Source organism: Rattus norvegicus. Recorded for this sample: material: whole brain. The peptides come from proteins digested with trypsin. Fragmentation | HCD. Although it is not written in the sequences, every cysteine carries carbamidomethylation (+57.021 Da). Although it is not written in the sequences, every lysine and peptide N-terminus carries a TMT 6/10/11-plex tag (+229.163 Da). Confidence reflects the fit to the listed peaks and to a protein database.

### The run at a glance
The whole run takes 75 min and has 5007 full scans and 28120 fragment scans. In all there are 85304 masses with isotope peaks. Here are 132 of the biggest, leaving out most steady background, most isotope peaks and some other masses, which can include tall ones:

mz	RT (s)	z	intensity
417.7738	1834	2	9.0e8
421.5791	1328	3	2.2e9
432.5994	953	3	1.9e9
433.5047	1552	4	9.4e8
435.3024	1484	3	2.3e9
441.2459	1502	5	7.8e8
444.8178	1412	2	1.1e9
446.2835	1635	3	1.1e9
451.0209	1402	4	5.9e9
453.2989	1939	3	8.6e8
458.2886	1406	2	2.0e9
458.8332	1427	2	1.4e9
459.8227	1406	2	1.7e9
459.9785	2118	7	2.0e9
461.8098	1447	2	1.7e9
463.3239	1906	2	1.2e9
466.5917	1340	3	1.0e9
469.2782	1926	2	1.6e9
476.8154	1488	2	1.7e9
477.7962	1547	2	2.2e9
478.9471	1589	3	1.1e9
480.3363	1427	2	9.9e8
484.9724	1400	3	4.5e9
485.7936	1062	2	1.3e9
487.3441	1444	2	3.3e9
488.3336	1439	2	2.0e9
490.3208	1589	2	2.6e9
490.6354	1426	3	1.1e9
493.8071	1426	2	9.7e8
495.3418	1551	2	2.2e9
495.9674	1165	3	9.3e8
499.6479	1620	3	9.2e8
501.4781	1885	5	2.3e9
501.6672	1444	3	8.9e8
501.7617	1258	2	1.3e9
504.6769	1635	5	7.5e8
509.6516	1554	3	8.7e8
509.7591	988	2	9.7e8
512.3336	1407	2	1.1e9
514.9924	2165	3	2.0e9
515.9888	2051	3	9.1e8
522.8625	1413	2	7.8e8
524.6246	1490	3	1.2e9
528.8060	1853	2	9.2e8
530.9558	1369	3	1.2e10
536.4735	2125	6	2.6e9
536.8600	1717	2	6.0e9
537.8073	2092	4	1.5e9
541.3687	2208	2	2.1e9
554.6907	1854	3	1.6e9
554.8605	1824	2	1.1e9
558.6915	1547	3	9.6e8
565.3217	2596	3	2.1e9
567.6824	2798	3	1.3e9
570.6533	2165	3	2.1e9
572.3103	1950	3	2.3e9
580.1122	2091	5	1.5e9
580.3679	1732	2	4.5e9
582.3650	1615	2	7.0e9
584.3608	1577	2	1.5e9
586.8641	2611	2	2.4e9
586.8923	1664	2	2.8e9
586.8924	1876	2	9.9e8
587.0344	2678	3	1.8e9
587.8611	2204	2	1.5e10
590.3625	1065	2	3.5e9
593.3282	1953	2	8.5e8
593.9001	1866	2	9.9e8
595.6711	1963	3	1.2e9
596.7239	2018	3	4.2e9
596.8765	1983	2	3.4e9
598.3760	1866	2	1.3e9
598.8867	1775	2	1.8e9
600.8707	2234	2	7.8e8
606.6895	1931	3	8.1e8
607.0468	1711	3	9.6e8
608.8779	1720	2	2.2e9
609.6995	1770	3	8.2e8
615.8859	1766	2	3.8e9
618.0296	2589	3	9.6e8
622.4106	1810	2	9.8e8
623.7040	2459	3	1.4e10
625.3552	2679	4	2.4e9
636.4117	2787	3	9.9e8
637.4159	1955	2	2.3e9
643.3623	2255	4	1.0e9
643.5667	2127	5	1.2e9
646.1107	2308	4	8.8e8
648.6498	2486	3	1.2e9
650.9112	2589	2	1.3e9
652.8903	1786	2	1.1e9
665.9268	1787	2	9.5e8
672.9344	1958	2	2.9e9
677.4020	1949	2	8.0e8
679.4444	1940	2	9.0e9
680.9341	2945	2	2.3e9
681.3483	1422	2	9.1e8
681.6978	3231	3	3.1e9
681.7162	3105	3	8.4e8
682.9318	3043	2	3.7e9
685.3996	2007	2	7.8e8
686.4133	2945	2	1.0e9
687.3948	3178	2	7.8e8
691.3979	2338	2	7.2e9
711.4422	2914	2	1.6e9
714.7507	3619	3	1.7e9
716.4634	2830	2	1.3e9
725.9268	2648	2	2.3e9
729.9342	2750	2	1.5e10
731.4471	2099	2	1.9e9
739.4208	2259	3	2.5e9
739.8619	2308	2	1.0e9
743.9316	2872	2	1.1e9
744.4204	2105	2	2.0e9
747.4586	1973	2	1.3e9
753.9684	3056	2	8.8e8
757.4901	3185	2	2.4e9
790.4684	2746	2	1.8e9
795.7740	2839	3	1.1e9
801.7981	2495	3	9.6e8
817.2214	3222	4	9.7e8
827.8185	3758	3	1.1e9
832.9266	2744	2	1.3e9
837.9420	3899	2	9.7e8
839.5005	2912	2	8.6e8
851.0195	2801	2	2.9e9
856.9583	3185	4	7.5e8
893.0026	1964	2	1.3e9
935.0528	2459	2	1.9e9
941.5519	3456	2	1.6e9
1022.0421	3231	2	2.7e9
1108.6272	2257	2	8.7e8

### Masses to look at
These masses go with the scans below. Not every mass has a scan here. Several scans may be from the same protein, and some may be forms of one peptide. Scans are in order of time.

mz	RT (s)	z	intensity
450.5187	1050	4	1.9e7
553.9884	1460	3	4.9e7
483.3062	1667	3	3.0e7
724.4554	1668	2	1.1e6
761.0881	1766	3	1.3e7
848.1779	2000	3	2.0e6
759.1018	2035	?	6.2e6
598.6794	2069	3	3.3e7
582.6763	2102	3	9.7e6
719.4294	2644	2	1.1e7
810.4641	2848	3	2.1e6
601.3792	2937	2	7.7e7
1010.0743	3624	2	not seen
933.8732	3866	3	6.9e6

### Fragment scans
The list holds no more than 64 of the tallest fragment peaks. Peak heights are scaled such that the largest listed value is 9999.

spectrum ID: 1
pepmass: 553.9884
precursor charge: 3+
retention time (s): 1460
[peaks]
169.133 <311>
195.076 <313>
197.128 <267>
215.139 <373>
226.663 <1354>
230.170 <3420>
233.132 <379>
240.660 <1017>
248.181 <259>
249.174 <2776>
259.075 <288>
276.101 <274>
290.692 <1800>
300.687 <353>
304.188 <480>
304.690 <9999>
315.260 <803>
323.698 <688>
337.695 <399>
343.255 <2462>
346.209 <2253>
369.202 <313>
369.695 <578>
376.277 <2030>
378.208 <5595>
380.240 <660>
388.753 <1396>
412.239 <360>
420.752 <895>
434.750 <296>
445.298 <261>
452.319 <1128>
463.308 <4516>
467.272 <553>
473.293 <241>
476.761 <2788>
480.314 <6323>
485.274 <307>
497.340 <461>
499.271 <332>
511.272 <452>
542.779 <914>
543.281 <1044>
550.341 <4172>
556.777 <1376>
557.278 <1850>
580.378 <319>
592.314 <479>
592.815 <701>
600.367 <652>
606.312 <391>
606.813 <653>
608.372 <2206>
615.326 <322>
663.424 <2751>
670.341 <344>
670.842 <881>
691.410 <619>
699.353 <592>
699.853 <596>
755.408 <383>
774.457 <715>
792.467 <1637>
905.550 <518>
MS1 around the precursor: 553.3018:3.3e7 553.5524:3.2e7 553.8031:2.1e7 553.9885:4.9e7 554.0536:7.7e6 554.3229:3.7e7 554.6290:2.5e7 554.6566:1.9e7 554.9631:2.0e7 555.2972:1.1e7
Possible peptides: {"LHQM[Oxidation]IELSSK": "secure"}
Source protein: Heat shock 70 kDa protein 12A (Hspa12a, A0A8I6A691)
Interpreted peaks: 230.170 cleaved tag, 240.660 b2^2+, 276.101 int. QM[Oxidation], 304.690 b3^2+, 315.260 a1, 343.255 b1, 369.202 b4-H2O^2+, 369.695 b4-NH3^2+, 376.277 y1, 378.208 b4^2+, 434.750 b5^2+, 445.298 y2-H2O, 452.319 a2, 463.308 y2, 480.314 b2, 499.271 b6^2+, 550.341 y3, 580.378 a3, 608.372 b3, 663.424 y4, 691.410 b4-CH4SO, 755.408 b4, 774.457 y5-H2O, 792.467 y5, 905.550 y6

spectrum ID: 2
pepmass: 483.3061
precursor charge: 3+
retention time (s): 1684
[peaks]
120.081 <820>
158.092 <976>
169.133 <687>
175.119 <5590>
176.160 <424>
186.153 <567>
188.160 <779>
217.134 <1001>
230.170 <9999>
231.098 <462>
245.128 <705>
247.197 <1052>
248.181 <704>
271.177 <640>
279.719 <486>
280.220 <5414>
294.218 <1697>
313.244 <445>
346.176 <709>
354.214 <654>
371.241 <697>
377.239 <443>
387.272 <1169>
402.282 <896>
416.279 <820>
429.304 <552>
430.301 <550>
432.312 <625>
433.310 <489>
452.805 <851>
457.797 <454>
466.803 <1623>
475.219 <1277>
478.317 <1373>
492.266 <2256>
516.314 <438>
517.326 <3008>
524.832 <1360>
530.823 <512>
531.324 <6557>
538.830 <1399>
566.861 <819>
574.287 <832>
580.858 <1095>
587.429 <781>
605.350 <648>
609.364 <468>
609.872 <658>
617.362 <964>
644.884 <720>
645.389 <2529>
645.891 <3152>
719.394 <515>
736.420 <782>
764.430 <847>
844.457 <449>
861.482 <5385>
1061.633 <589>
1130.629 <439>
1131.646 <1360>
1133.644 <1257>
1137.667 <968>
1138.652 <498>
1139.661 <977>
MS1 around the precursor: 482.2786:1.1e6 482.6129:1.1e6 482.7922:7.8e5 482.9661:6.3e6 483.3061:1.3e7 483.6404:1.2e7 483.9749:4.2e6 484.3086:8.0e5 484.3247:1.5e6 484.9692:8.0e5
Possible peptides: {"KPFTEVIR": "secure"}
Source protein: Alanine aminotransferase 1 (Gpt, P25409)
Interpreted peaks: 120.081 Imm-F, 158.092 y1-NH3, 175.119 y1, 230.170 cleaved tag, 271.177 y2-NH3, 294.218 b1^2+, 346.176 int. PFT, 387.272 y3, 416.279 b3^2+, 457.797 b4-H2O^2+, 466.803 b4^2+, 475.219 int. PFTE, 516.314 y4, 531.324 b5^2+, 574.287 int. PFTEV, 580.858 b6^2+, 587.429 b1, 617.362 y5, 764.430 y6, 844.457 y7-NH3, 861.482 y7, 1061.633 b5

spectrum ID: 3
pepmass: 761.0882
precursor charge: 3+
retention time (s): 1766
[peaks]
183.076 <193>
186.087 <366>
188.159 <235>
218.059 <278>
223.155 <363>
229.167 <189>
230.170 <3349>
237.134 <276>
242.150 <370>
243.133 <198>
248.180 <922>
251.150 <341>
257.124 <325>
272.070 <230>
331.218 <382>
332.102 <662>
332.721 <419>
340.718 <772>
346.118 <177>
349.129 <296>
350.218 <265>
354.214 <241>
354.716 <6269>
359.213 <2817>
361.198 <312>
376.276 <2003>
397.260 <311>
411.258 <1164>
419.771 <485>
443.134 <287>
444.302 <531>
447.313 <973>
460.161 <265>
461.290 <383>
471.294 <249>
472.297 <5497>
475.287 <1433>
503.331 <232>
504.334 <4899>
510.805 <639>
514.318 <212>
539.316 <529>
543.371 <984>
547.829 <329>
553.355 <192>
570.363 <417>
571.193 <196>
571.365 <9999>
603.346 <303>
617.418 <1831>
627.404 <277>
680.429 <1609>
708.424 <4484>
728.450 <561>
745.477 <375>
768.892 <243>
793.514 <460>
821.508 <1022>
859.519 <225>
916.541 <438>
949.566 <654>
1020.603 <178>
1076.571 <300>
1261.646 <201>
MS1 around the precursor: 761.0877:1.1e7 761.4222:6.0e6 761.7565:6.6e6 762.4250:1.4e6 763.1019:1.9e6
Possible peptides: {"EIVHIQAGQCGNQIGAK": "uncertain", "EIVHLQAGQCGNQIGAK": "uncertain"}
Source protein: Tubulin beta-5 chain (Tubb5, P69897) (or a close relative)
Interpreted peaks, taking the likeliest candidate: 186.087 int. GQ, 218.059 int. CG, 223.155 int. HI-CO, 230.170 cleaved tag, 237.134 int. VH, 242.150 int. IQ, 251.150 int. HI, 257.124 int. QAG, 331.218 a1, 332.102 int. CGN, 346.118 int. GQC, 350.218 int. IVH, 354.716 b4^2+, 359.213 b1, 376.276 y1, 411.258 b5^2+, 444.302 a2, 447.313 y2, 460.161 int. QCGN, 472.297 b2, 475.287 b6^2+, 504.334 y3, 510.805 b7^2+, 539.316 b8^2+, 543.371 a3, 553.355 b3-H2O, 571.365 b3, 603.346 b9^2+, 617.418 y4, 680.429 a4, 708.424 b4, 728.450 y5-NH3, 745.477 y5, 768.892 b12^2+, 793.514 a5, 821.508 b5, 859.519 y6, 916.541 y7, 949.566 b6, 1020.603 b7, 1076.571 y8, 1261.646 y10

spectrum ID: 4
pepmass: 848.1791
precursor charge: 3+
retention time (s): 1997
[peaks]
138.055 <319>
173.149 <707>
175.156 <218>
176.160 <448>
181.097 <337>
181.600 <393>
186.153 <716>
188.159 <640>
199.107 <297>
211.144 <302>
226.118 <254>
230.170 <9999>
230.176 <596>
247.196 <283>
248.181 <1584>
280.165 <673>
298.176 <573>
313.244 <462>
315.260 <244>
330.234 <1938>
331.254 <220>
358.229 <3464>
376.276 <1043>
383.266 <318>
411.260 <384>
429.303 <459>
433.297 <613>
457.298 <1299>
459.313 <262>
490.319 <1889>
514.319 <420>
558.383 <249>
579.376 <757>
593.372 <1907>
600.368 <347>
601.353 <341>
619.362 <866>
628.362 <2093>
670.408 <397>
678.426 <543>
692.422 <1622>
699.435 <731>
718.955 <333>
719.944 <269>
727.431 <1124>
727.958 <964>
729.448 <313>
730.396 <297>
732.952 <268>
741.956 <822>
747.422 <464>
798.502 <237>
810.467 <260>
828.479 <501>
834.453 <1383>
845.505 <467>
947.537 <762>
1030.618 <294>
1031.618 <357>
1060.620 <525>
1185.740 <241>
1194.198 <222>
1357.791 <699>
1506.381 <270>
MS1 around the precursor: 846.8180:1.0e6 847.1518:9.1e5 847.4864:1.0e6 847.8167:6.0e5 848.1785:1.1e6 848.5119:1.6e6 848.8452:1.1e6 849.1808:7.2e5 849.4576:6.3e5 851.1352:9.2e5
Possible peptides: {"QVGNVTKPTVIISQEGGK": "secure"}
Source protein: Fatty acid-binding protein, brain (Fabp7, P55051)
Interpreted peaks: 181.097 int. PT-H2O, 199.107 int. PT, 230.170 cleaved tag, 280.165 int. PTV-H2O, 298.176 int. PTV, 330.234 a1, 358.229 b1, 376.276 y1, 411.260 int. PTVI, 429.303 a2, 433.297 y2, 457.298 b2, 459.313 int. TK, 490.319 y3, 514.319 b3, 558.383 int. VTK, 593.372 b7^2+, 600.368 a4, 601.353 y4-H2O, 619.362 y4, 628.362 b4, 692.422 b9^2+, 699.435 a5, 727.431 b5, 730.396 y5-NH3, 732.952 b10-H2O^2+, 741.956 b10^2+, 747.422 y5, 798.502 b11^2+, 810.467 b6-H2O, 828.479 b6, 834.453 y6, 947.537 y7, 1060.620 y8, 1185.740 b7, 1357.791 y11

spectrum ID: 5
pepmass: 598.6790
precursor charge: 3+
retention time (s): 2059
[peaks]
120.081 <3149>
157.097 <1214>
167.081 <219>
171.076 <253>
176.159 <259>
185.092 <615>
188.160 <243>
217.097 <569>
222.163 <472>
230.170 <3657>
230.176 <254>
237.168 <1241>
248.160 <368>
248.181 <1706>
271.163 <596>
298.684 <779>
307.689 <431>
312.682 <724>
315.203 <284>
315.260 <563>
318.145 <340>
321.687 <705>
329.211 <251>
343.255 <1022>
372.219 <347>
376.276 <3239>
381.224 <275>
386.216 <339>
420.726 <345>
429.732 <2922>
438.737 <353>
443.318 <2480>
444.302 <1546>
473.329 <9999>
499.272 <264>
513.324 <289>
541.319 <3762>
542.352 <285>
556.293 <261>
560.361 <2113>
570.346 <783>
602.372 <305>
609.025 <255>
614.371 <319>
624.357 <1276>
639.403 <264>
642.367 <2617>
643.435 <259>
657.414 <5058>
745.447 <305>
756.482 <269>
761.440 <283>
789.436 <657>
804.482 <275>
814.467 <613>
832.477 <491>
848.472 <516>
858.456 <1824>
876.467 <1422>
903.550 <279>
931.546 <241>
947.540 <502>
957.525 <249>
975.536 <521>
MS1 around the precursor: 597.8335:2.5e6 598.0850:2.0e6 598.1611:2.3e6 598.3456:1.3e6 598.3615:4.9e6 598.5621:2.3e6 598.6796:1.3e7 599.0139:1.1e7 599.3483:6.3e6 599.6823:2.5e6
Possible peptides: {"IM[Oxidation]NTFSVVPSPK": "uncertain", "ILNSFSVM[Oxidation]PSPK": "outside chance"}
Interpreted peaks, taking the likeliest candidate: 120.081 Imm-F, 157.097 int. PS-CO, 167.081 int. PS-H2O, 185.092 int. PS, 230.170 cleaved tag, 237.168 y2^2+, 315.260 a1, 329.211 y4^2+, 343.255 b1, 376.276 y1, 473.329 y2, 542.352 y3-H2O, 560.361 y3, 639.403 y4-H2O, 657.414 y4, 756.482 y5

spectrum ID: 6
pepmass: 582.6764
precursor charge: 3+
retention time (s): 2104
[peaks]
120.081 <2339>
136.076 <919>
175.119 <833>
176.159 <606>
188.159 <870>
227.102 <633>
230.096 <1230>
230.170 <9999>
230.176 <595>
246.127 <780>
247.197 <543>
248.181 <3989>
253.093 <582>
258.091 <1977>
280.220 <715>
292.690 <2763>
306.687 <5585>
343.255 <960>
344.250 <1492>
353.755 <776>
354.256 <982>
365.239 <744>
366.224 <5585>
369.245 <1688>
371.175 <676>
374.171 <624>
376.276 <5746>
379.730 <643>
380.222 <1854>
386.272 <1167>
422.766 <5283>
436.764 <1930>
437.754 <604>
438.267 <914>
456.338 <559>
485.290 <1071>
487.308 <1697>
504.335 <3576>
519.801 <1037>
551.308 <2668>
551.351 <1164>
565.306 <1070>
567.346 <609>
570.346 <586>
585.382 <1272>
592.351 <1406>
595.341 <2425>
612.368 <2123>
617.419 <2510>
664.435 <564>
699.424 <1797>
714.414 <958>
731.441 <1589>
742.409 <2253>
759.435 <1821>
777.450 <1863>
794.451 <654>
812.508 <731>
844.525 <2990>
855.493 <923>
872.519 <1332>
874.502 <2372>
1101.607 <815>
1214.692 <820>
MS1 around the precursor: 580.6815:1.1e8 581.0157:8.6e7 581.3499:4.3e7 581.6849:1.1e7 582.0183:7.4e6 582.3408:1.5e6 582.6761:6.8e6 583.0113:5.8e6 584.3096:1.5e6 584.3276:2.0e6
Possible peptides: {"RPEFLPCLQK": "secure"}
Source protein: Lanosterol synthase (Lss, P48450)
Interpreted peaks: 120.081 Imm-F, 230.170 cleaved tag, 306.687 b3^2+, 371.175 int. LPC, 374.171 int. PEF, 376.276 y1, 380.222 b4^2+, 386.272 b1, 436.764 b5^2+, 437.754 y5^2+, 485.290 b6^2+, 487.308 y2-NH3, 504.335 y2, 565.306 b7^2+, 595.341 b3-NH3, 612.368 b3, 617.419 y3, 731.441 a4, 742.409 b4-NH3, 759.435 b4, 777.450 y4, 844.525 a5, 855.493 b5-NH3, 872.519 b5, 874.502 y5

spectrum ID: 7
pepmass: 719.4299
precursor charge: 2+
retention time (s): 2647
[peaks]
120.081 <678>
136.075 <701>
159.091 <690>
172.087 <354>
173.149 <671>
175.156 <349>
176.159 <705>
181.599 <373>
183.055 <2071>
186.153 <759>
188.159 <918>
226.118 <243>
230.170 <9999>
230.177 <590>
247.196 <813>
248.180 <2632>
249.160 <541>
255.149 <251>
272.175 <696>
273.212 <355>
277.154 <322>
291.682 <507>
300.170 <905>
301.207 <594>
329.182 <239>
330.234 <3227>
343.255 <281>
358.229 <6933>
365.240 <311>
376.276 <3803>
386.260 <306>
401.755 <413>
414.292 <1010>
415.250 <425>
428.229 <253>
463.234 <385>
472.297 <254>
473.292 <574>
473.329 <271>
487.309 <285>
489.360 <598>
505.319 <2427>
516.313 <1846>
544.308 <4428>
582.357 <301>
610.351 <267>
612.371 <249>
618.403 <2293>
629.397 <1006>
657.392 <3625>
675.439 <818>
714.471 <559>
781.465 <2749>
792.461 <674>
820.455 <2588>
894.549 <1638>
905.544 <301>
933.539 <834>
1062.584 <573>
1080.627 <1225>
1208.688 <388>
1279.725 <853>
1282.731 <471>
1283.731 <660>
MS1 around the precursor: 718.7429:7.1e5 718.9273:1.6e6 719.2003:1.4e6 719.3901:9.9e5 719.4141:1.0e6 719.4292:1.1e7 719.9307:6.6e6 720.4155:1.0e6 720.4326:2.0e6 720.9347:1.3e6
Possible peptides: {"QWLYLEK": "secure"}
Source protein: Heat shock 70 kDa protein 12A (Hspa12a, A0A8I6A691)
Interpreted peaks: 136.075 Imm-Y, 159.091 Imm-W, 230.170 cleaved tag, 249.160 int. LY-CO, 272.175 int. WL-CO, 277.154 int. LY, 300.170 int. WL, 330.234 a1, 358.229 b1, 376.276 y1, 463.234 int. WLY, 487.309 y2-H2O, 505.319 y2, 516.313 a2, 544.308 b2, 618.403 y3, 629.397 a3, 657.392 b3, 781.465 y4, 792.461 a4, 820.455 b4, 894.549 y5, 905.544 a5, 933.539 b5, 1062.584 b6, 1080.627 y6

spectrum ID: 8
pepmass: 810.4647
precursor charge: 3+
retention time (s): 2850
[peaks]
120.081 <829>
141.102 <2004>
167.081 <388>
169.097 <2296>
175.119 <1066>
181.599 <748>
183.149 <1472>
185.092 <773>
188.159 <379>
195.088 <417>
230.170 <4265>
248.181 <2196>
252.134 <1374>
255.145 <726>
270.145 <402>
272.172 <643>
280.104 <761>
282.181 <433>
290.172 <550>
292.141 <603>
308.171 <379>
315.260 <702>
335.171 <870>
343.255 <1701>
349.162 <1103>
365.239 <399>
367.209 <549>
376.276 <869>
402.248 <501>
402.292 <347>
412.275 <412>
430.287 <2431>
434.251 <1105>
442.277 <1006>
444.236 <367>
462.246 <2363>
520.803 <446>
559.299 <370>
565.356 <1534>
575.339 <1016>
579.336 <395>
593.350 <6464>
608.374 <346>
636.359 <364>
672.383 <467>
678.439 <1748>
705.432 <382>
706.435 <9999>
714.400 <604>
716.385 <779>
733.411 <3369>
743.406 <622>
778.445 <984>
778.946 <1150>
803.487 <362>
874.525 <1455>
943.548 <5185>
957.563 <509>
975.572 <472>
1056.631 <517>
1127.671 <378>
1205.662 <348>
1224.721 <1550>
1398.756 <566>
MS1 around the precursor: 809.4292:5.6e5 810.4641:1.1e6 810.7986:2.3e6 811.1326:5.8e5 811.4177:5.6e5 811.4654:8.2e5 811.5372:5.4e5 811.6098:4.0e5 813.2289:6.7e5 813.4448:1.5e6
Possible peptides: {"LSYLPATTEPALPIPGHGLPR": "secure"}
Source protein: sphingosine kinase (Sphk2, A6JB73)
Interpreted peaks: 141.102 int. PA-CO, 169.097 int. PA, 175.119 y1, 195.088 int. GH, 230.170 cleaved tag, 252.134 int. PAT-H2O, 255.145 y2-NH3, 270.145 int. PAT, 272.172 y2, 282.181 int. LPA, 290.172 y5^2+, 292.141 int. PGH, 308.171 int. HGL, 315.260 a1, 343.255 b1, 349.162 int. PGHG, 367.209 y7^2+, 402.292 a2, 412.275 b2-H2O, 430.287 b2, 442.277 y4, 462.246 int. PGHGL, 559.299 int. PIPGHG, 565.356 a3, 575.339 b3-H2O, 579.336 y5, 593.350 b3, 636.359 y6, 678.439 a4, 706.435 b4, 716.385 y7-NH3, 733.411 y7, 803.487 b5, 874.525 b6, 943.548 y9, 957.563 b7-H2O, 975.572 b7, 1056.631 y10, 1127.671 y11, 1205.662 b9, 1224.721 y12

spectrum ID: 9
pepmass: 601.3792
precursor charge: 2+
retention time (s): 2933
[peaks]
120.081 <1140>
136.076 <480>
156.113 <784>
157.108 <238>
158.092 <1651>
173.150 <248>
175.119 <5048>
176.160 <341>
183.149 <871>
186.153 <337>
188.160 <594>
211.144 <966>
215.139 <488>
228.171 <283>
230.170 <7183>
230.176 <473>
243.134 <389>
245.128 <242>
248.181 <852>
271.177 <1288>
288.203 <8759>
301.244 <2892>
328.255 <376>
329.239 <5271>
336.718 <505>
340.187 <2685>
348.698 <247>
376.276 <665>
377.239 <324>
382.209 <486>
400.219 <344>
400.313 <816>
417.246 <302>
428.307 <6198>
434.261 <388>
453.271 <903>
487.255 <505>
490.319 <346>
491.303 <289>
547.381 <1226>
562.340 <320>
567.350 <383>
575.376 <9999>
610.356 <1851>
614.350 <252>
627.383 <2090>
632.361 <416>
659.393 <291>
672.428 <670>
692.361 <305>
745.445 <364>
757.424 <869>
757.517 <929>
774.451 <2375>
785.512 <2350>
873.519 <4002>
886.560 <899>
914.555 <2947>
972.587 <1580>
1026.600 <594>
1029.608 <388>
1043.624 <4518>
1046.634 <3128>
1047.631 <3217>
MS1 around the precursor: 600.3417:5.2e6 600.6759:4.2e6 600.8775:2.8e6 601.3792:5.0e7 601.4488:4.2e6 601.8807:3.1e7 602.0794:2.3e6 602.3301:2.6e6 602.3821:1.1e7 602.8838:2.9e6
Possible peptides: {"VVFPLELR": "secure"}
Source protein: Ubiquitin carboxyl-terminal hydrolase 12 (Usp12, D0RB01) (or a close relative)
Interpreted peaks: 120.081 Imm-F, 157.108 y1-H2O, 158.092 y1-NH3, 175.119 y1, 183.149 int. PL-CO, 211.144 int. PL, 215.139 int. LE-CO, 230.170 cleaved tag, 243.134 int. LE, 245.128 int. FP, 271.177 y2-NH3, 288.203 y2, 301.244 a1, 329.239 b1, 340.187 int. PLE, 400.219 y3-NH3, 400.313 a2, 417.246 y3, 428.307 b2, 453.271 int. PLEL, 487.255 int. FPLE, 547.381 a3, 575.376 b3, 610.356 y5-NH3, 627.383 y5, 672.428 b4, 757.424 y6-NH3, 757.517 a5, 774.451 y6, 785.512 b5, 873.519 y7, 886.560 a6, 914.555 b6

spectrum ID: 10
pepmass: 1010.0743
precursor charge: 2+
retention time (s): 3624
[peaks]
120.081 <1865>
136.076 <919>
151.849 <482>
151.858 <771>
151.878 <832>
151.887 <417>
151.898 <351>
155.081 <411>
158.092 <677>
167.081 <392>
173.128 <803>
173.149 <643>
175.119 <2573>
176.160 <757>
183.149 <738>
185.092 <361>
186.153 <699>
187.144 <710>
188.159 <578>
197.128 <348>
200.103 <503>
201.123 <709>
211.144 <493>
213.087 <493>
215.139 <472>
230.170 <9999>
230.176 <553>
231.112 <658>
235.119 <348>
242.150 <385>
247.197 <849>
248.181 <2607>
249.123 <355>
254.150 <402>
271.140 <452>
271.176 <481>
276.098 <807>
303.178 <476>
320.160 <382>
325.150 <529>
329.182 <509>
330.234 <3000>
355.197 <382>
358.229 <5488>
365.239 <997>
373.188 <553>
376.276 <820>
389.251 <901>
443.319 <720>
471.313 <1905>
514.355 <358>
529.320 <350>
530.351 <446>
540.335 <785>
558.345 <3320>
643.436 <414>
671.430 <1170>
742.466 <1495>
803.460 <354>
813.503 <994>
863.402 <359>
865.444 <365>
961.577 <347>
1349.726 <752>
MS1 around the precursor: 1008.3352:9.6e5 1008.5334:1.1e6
Possible peptides: {"QISIAAFTVQAAAETLR": "secure"}
Source protein: Glutamate carboxypeptidase 2 (Folh1, P70627)
Interpreted peaks: 120.081 Imm-F, 158.092 y1-NH3, 173.128 int. IS-CO, 175.119 y1, 187.144 int. TL-CO, 197.128 int. TL-H2O, 200.103 int. QA, 201.123 int. IS, 215.139 int. TL, 230.170 cleaved tag, 231.112 int. FT-H2O, 249.123 int. FT, 271.140 int. QAA, 271.176 y2-NH3, 320.160 int. AFT, 329.182 int. TVQ, 330.234 a1, 358.229 b1, 389.251 y3, 443.319 a2, 471.313 b2, 530.351 a3, 540.335 b3-H2O, 558.345 b3, 643.436 a4, 671.430 b4, 742.466 b5, 813.503 b6

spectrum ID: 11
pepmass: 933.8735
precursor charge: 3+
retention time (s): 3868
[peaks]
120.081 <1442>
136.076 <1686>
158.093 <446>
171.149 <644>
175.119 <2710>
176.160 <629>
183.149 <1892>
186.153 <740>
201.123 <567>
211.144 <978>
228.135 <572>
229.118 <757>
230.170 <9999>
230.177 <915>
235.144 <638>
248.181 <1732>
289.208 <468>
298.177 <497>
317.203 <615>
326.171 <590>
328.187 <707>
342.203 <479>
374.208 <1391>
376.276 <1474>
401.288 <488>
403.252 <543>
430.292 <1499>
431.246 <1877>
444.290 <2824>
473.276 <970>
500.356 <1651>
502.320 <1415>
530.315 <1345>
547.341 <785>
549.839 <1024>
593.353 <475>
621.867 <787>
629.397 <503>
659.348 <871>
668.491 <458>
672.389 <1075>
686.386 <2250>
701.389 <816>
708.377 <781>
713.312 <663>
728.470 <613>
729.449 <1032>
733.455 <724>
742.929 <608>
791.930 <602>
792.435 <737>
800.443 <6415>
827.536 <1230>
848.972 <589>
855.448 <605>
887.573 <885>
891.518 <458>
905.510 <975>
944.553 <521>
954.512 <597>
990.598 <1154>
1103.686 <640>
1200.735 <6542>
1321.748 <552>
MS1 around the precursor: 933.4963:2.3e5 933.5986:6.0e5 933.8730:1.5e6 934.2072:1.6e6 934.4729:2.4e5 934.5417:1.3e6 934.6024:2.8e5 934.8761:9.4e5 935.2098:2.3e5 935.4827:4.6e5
Possible peptides: {"SNVKPNSGELDPLYVVEVLLR": "secure"}
Source protein: Exosome RNA helicase MTR4 (Mtrex, A0A8I5ZXU0)
Interpreted peaks: 136.076 Imm-Y, 158.093 y1-NH3, 175.119 y1, 183.149 int. PL-CO, 201.123 int. LD-CO, 211.144 int. PL, 229.118 int. LD, 230.170 cleaved tag, 289.208 a1, 317.203 b1, 326.171 int. LDP, 328.187 int. VVE, 342.203 int. EVL, 374.208 int. PLY, 401.288 y3, 403.252 a2, 431.246 b2, 444.290 b4^2+, 473.276 int. PLYV, 500.356 y4, 502.320 a3, 530.315 b3, 549.839 b6^2+, 593.353 b7^2+, 621.867 b8^2+, 629.397 y5, 686.386 b9^2+, 701.389 int. PLYVVE, 728.470 y6, 742.929 b10^2+, 791.930 b11-NH3^2+, 792.435 b11-NH3^2+ isotope, 800.443 b11^2+, 827.536 y7, 848.972 b12^2+, 887.573 b4, 905.510 b13^2+, 990.598 y8, 1103.686 y9, 1200.735 y10

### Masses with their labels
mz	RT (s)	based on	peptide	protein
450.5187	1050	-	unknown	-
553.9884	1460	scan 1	LHQM[Oxidation]IELSSK	Hspa12a
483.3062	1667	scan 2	KPFTEVIR	Gpt
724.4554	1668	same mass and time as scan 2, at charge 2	KPFTEVIR	Gpt
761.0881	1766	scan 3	EIVHIQAGQCGNQIGAK (I or L uncertain)	Tubb5 (or a close relative)
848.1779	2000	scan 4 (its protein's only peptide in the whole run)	QVGNVTKPTVIISQEGGK	Fabp7 (rests on one peptide)
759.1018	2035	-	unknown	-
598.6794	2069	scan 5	IM[Oxidation]NTFSVVPSPK (uncertain)	-
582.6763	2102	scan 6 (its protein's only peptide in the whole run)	RPEFLPCLQK	Lss (rests on one peptide)
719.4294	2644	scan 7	QWLYLEK	Hspa12a
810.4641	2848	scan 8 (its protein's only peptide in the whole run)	LSYLPATTEPALPIPGHGLPR	Sphk2 (rests on one peptide)
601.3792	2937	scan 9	VVFPLELR	Usp12 (or a close relative)
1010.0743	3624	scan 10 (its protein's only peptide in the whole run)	QISIAAFTVQAAAETLR	Folh1 (rests on one peptide)
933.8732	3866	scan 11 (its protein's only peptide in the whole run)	SNVKPNSGELDPLYVVEVLLR	Mtrex (rests on one peptide)

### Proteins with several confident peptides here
- Scans 1 and 7: 2 peptides of Heat shock 70 kDa protein 12A (Hspa12a, A0A8I6A691). These scans cover residues 148-154 and 267-276 of its 691 residues.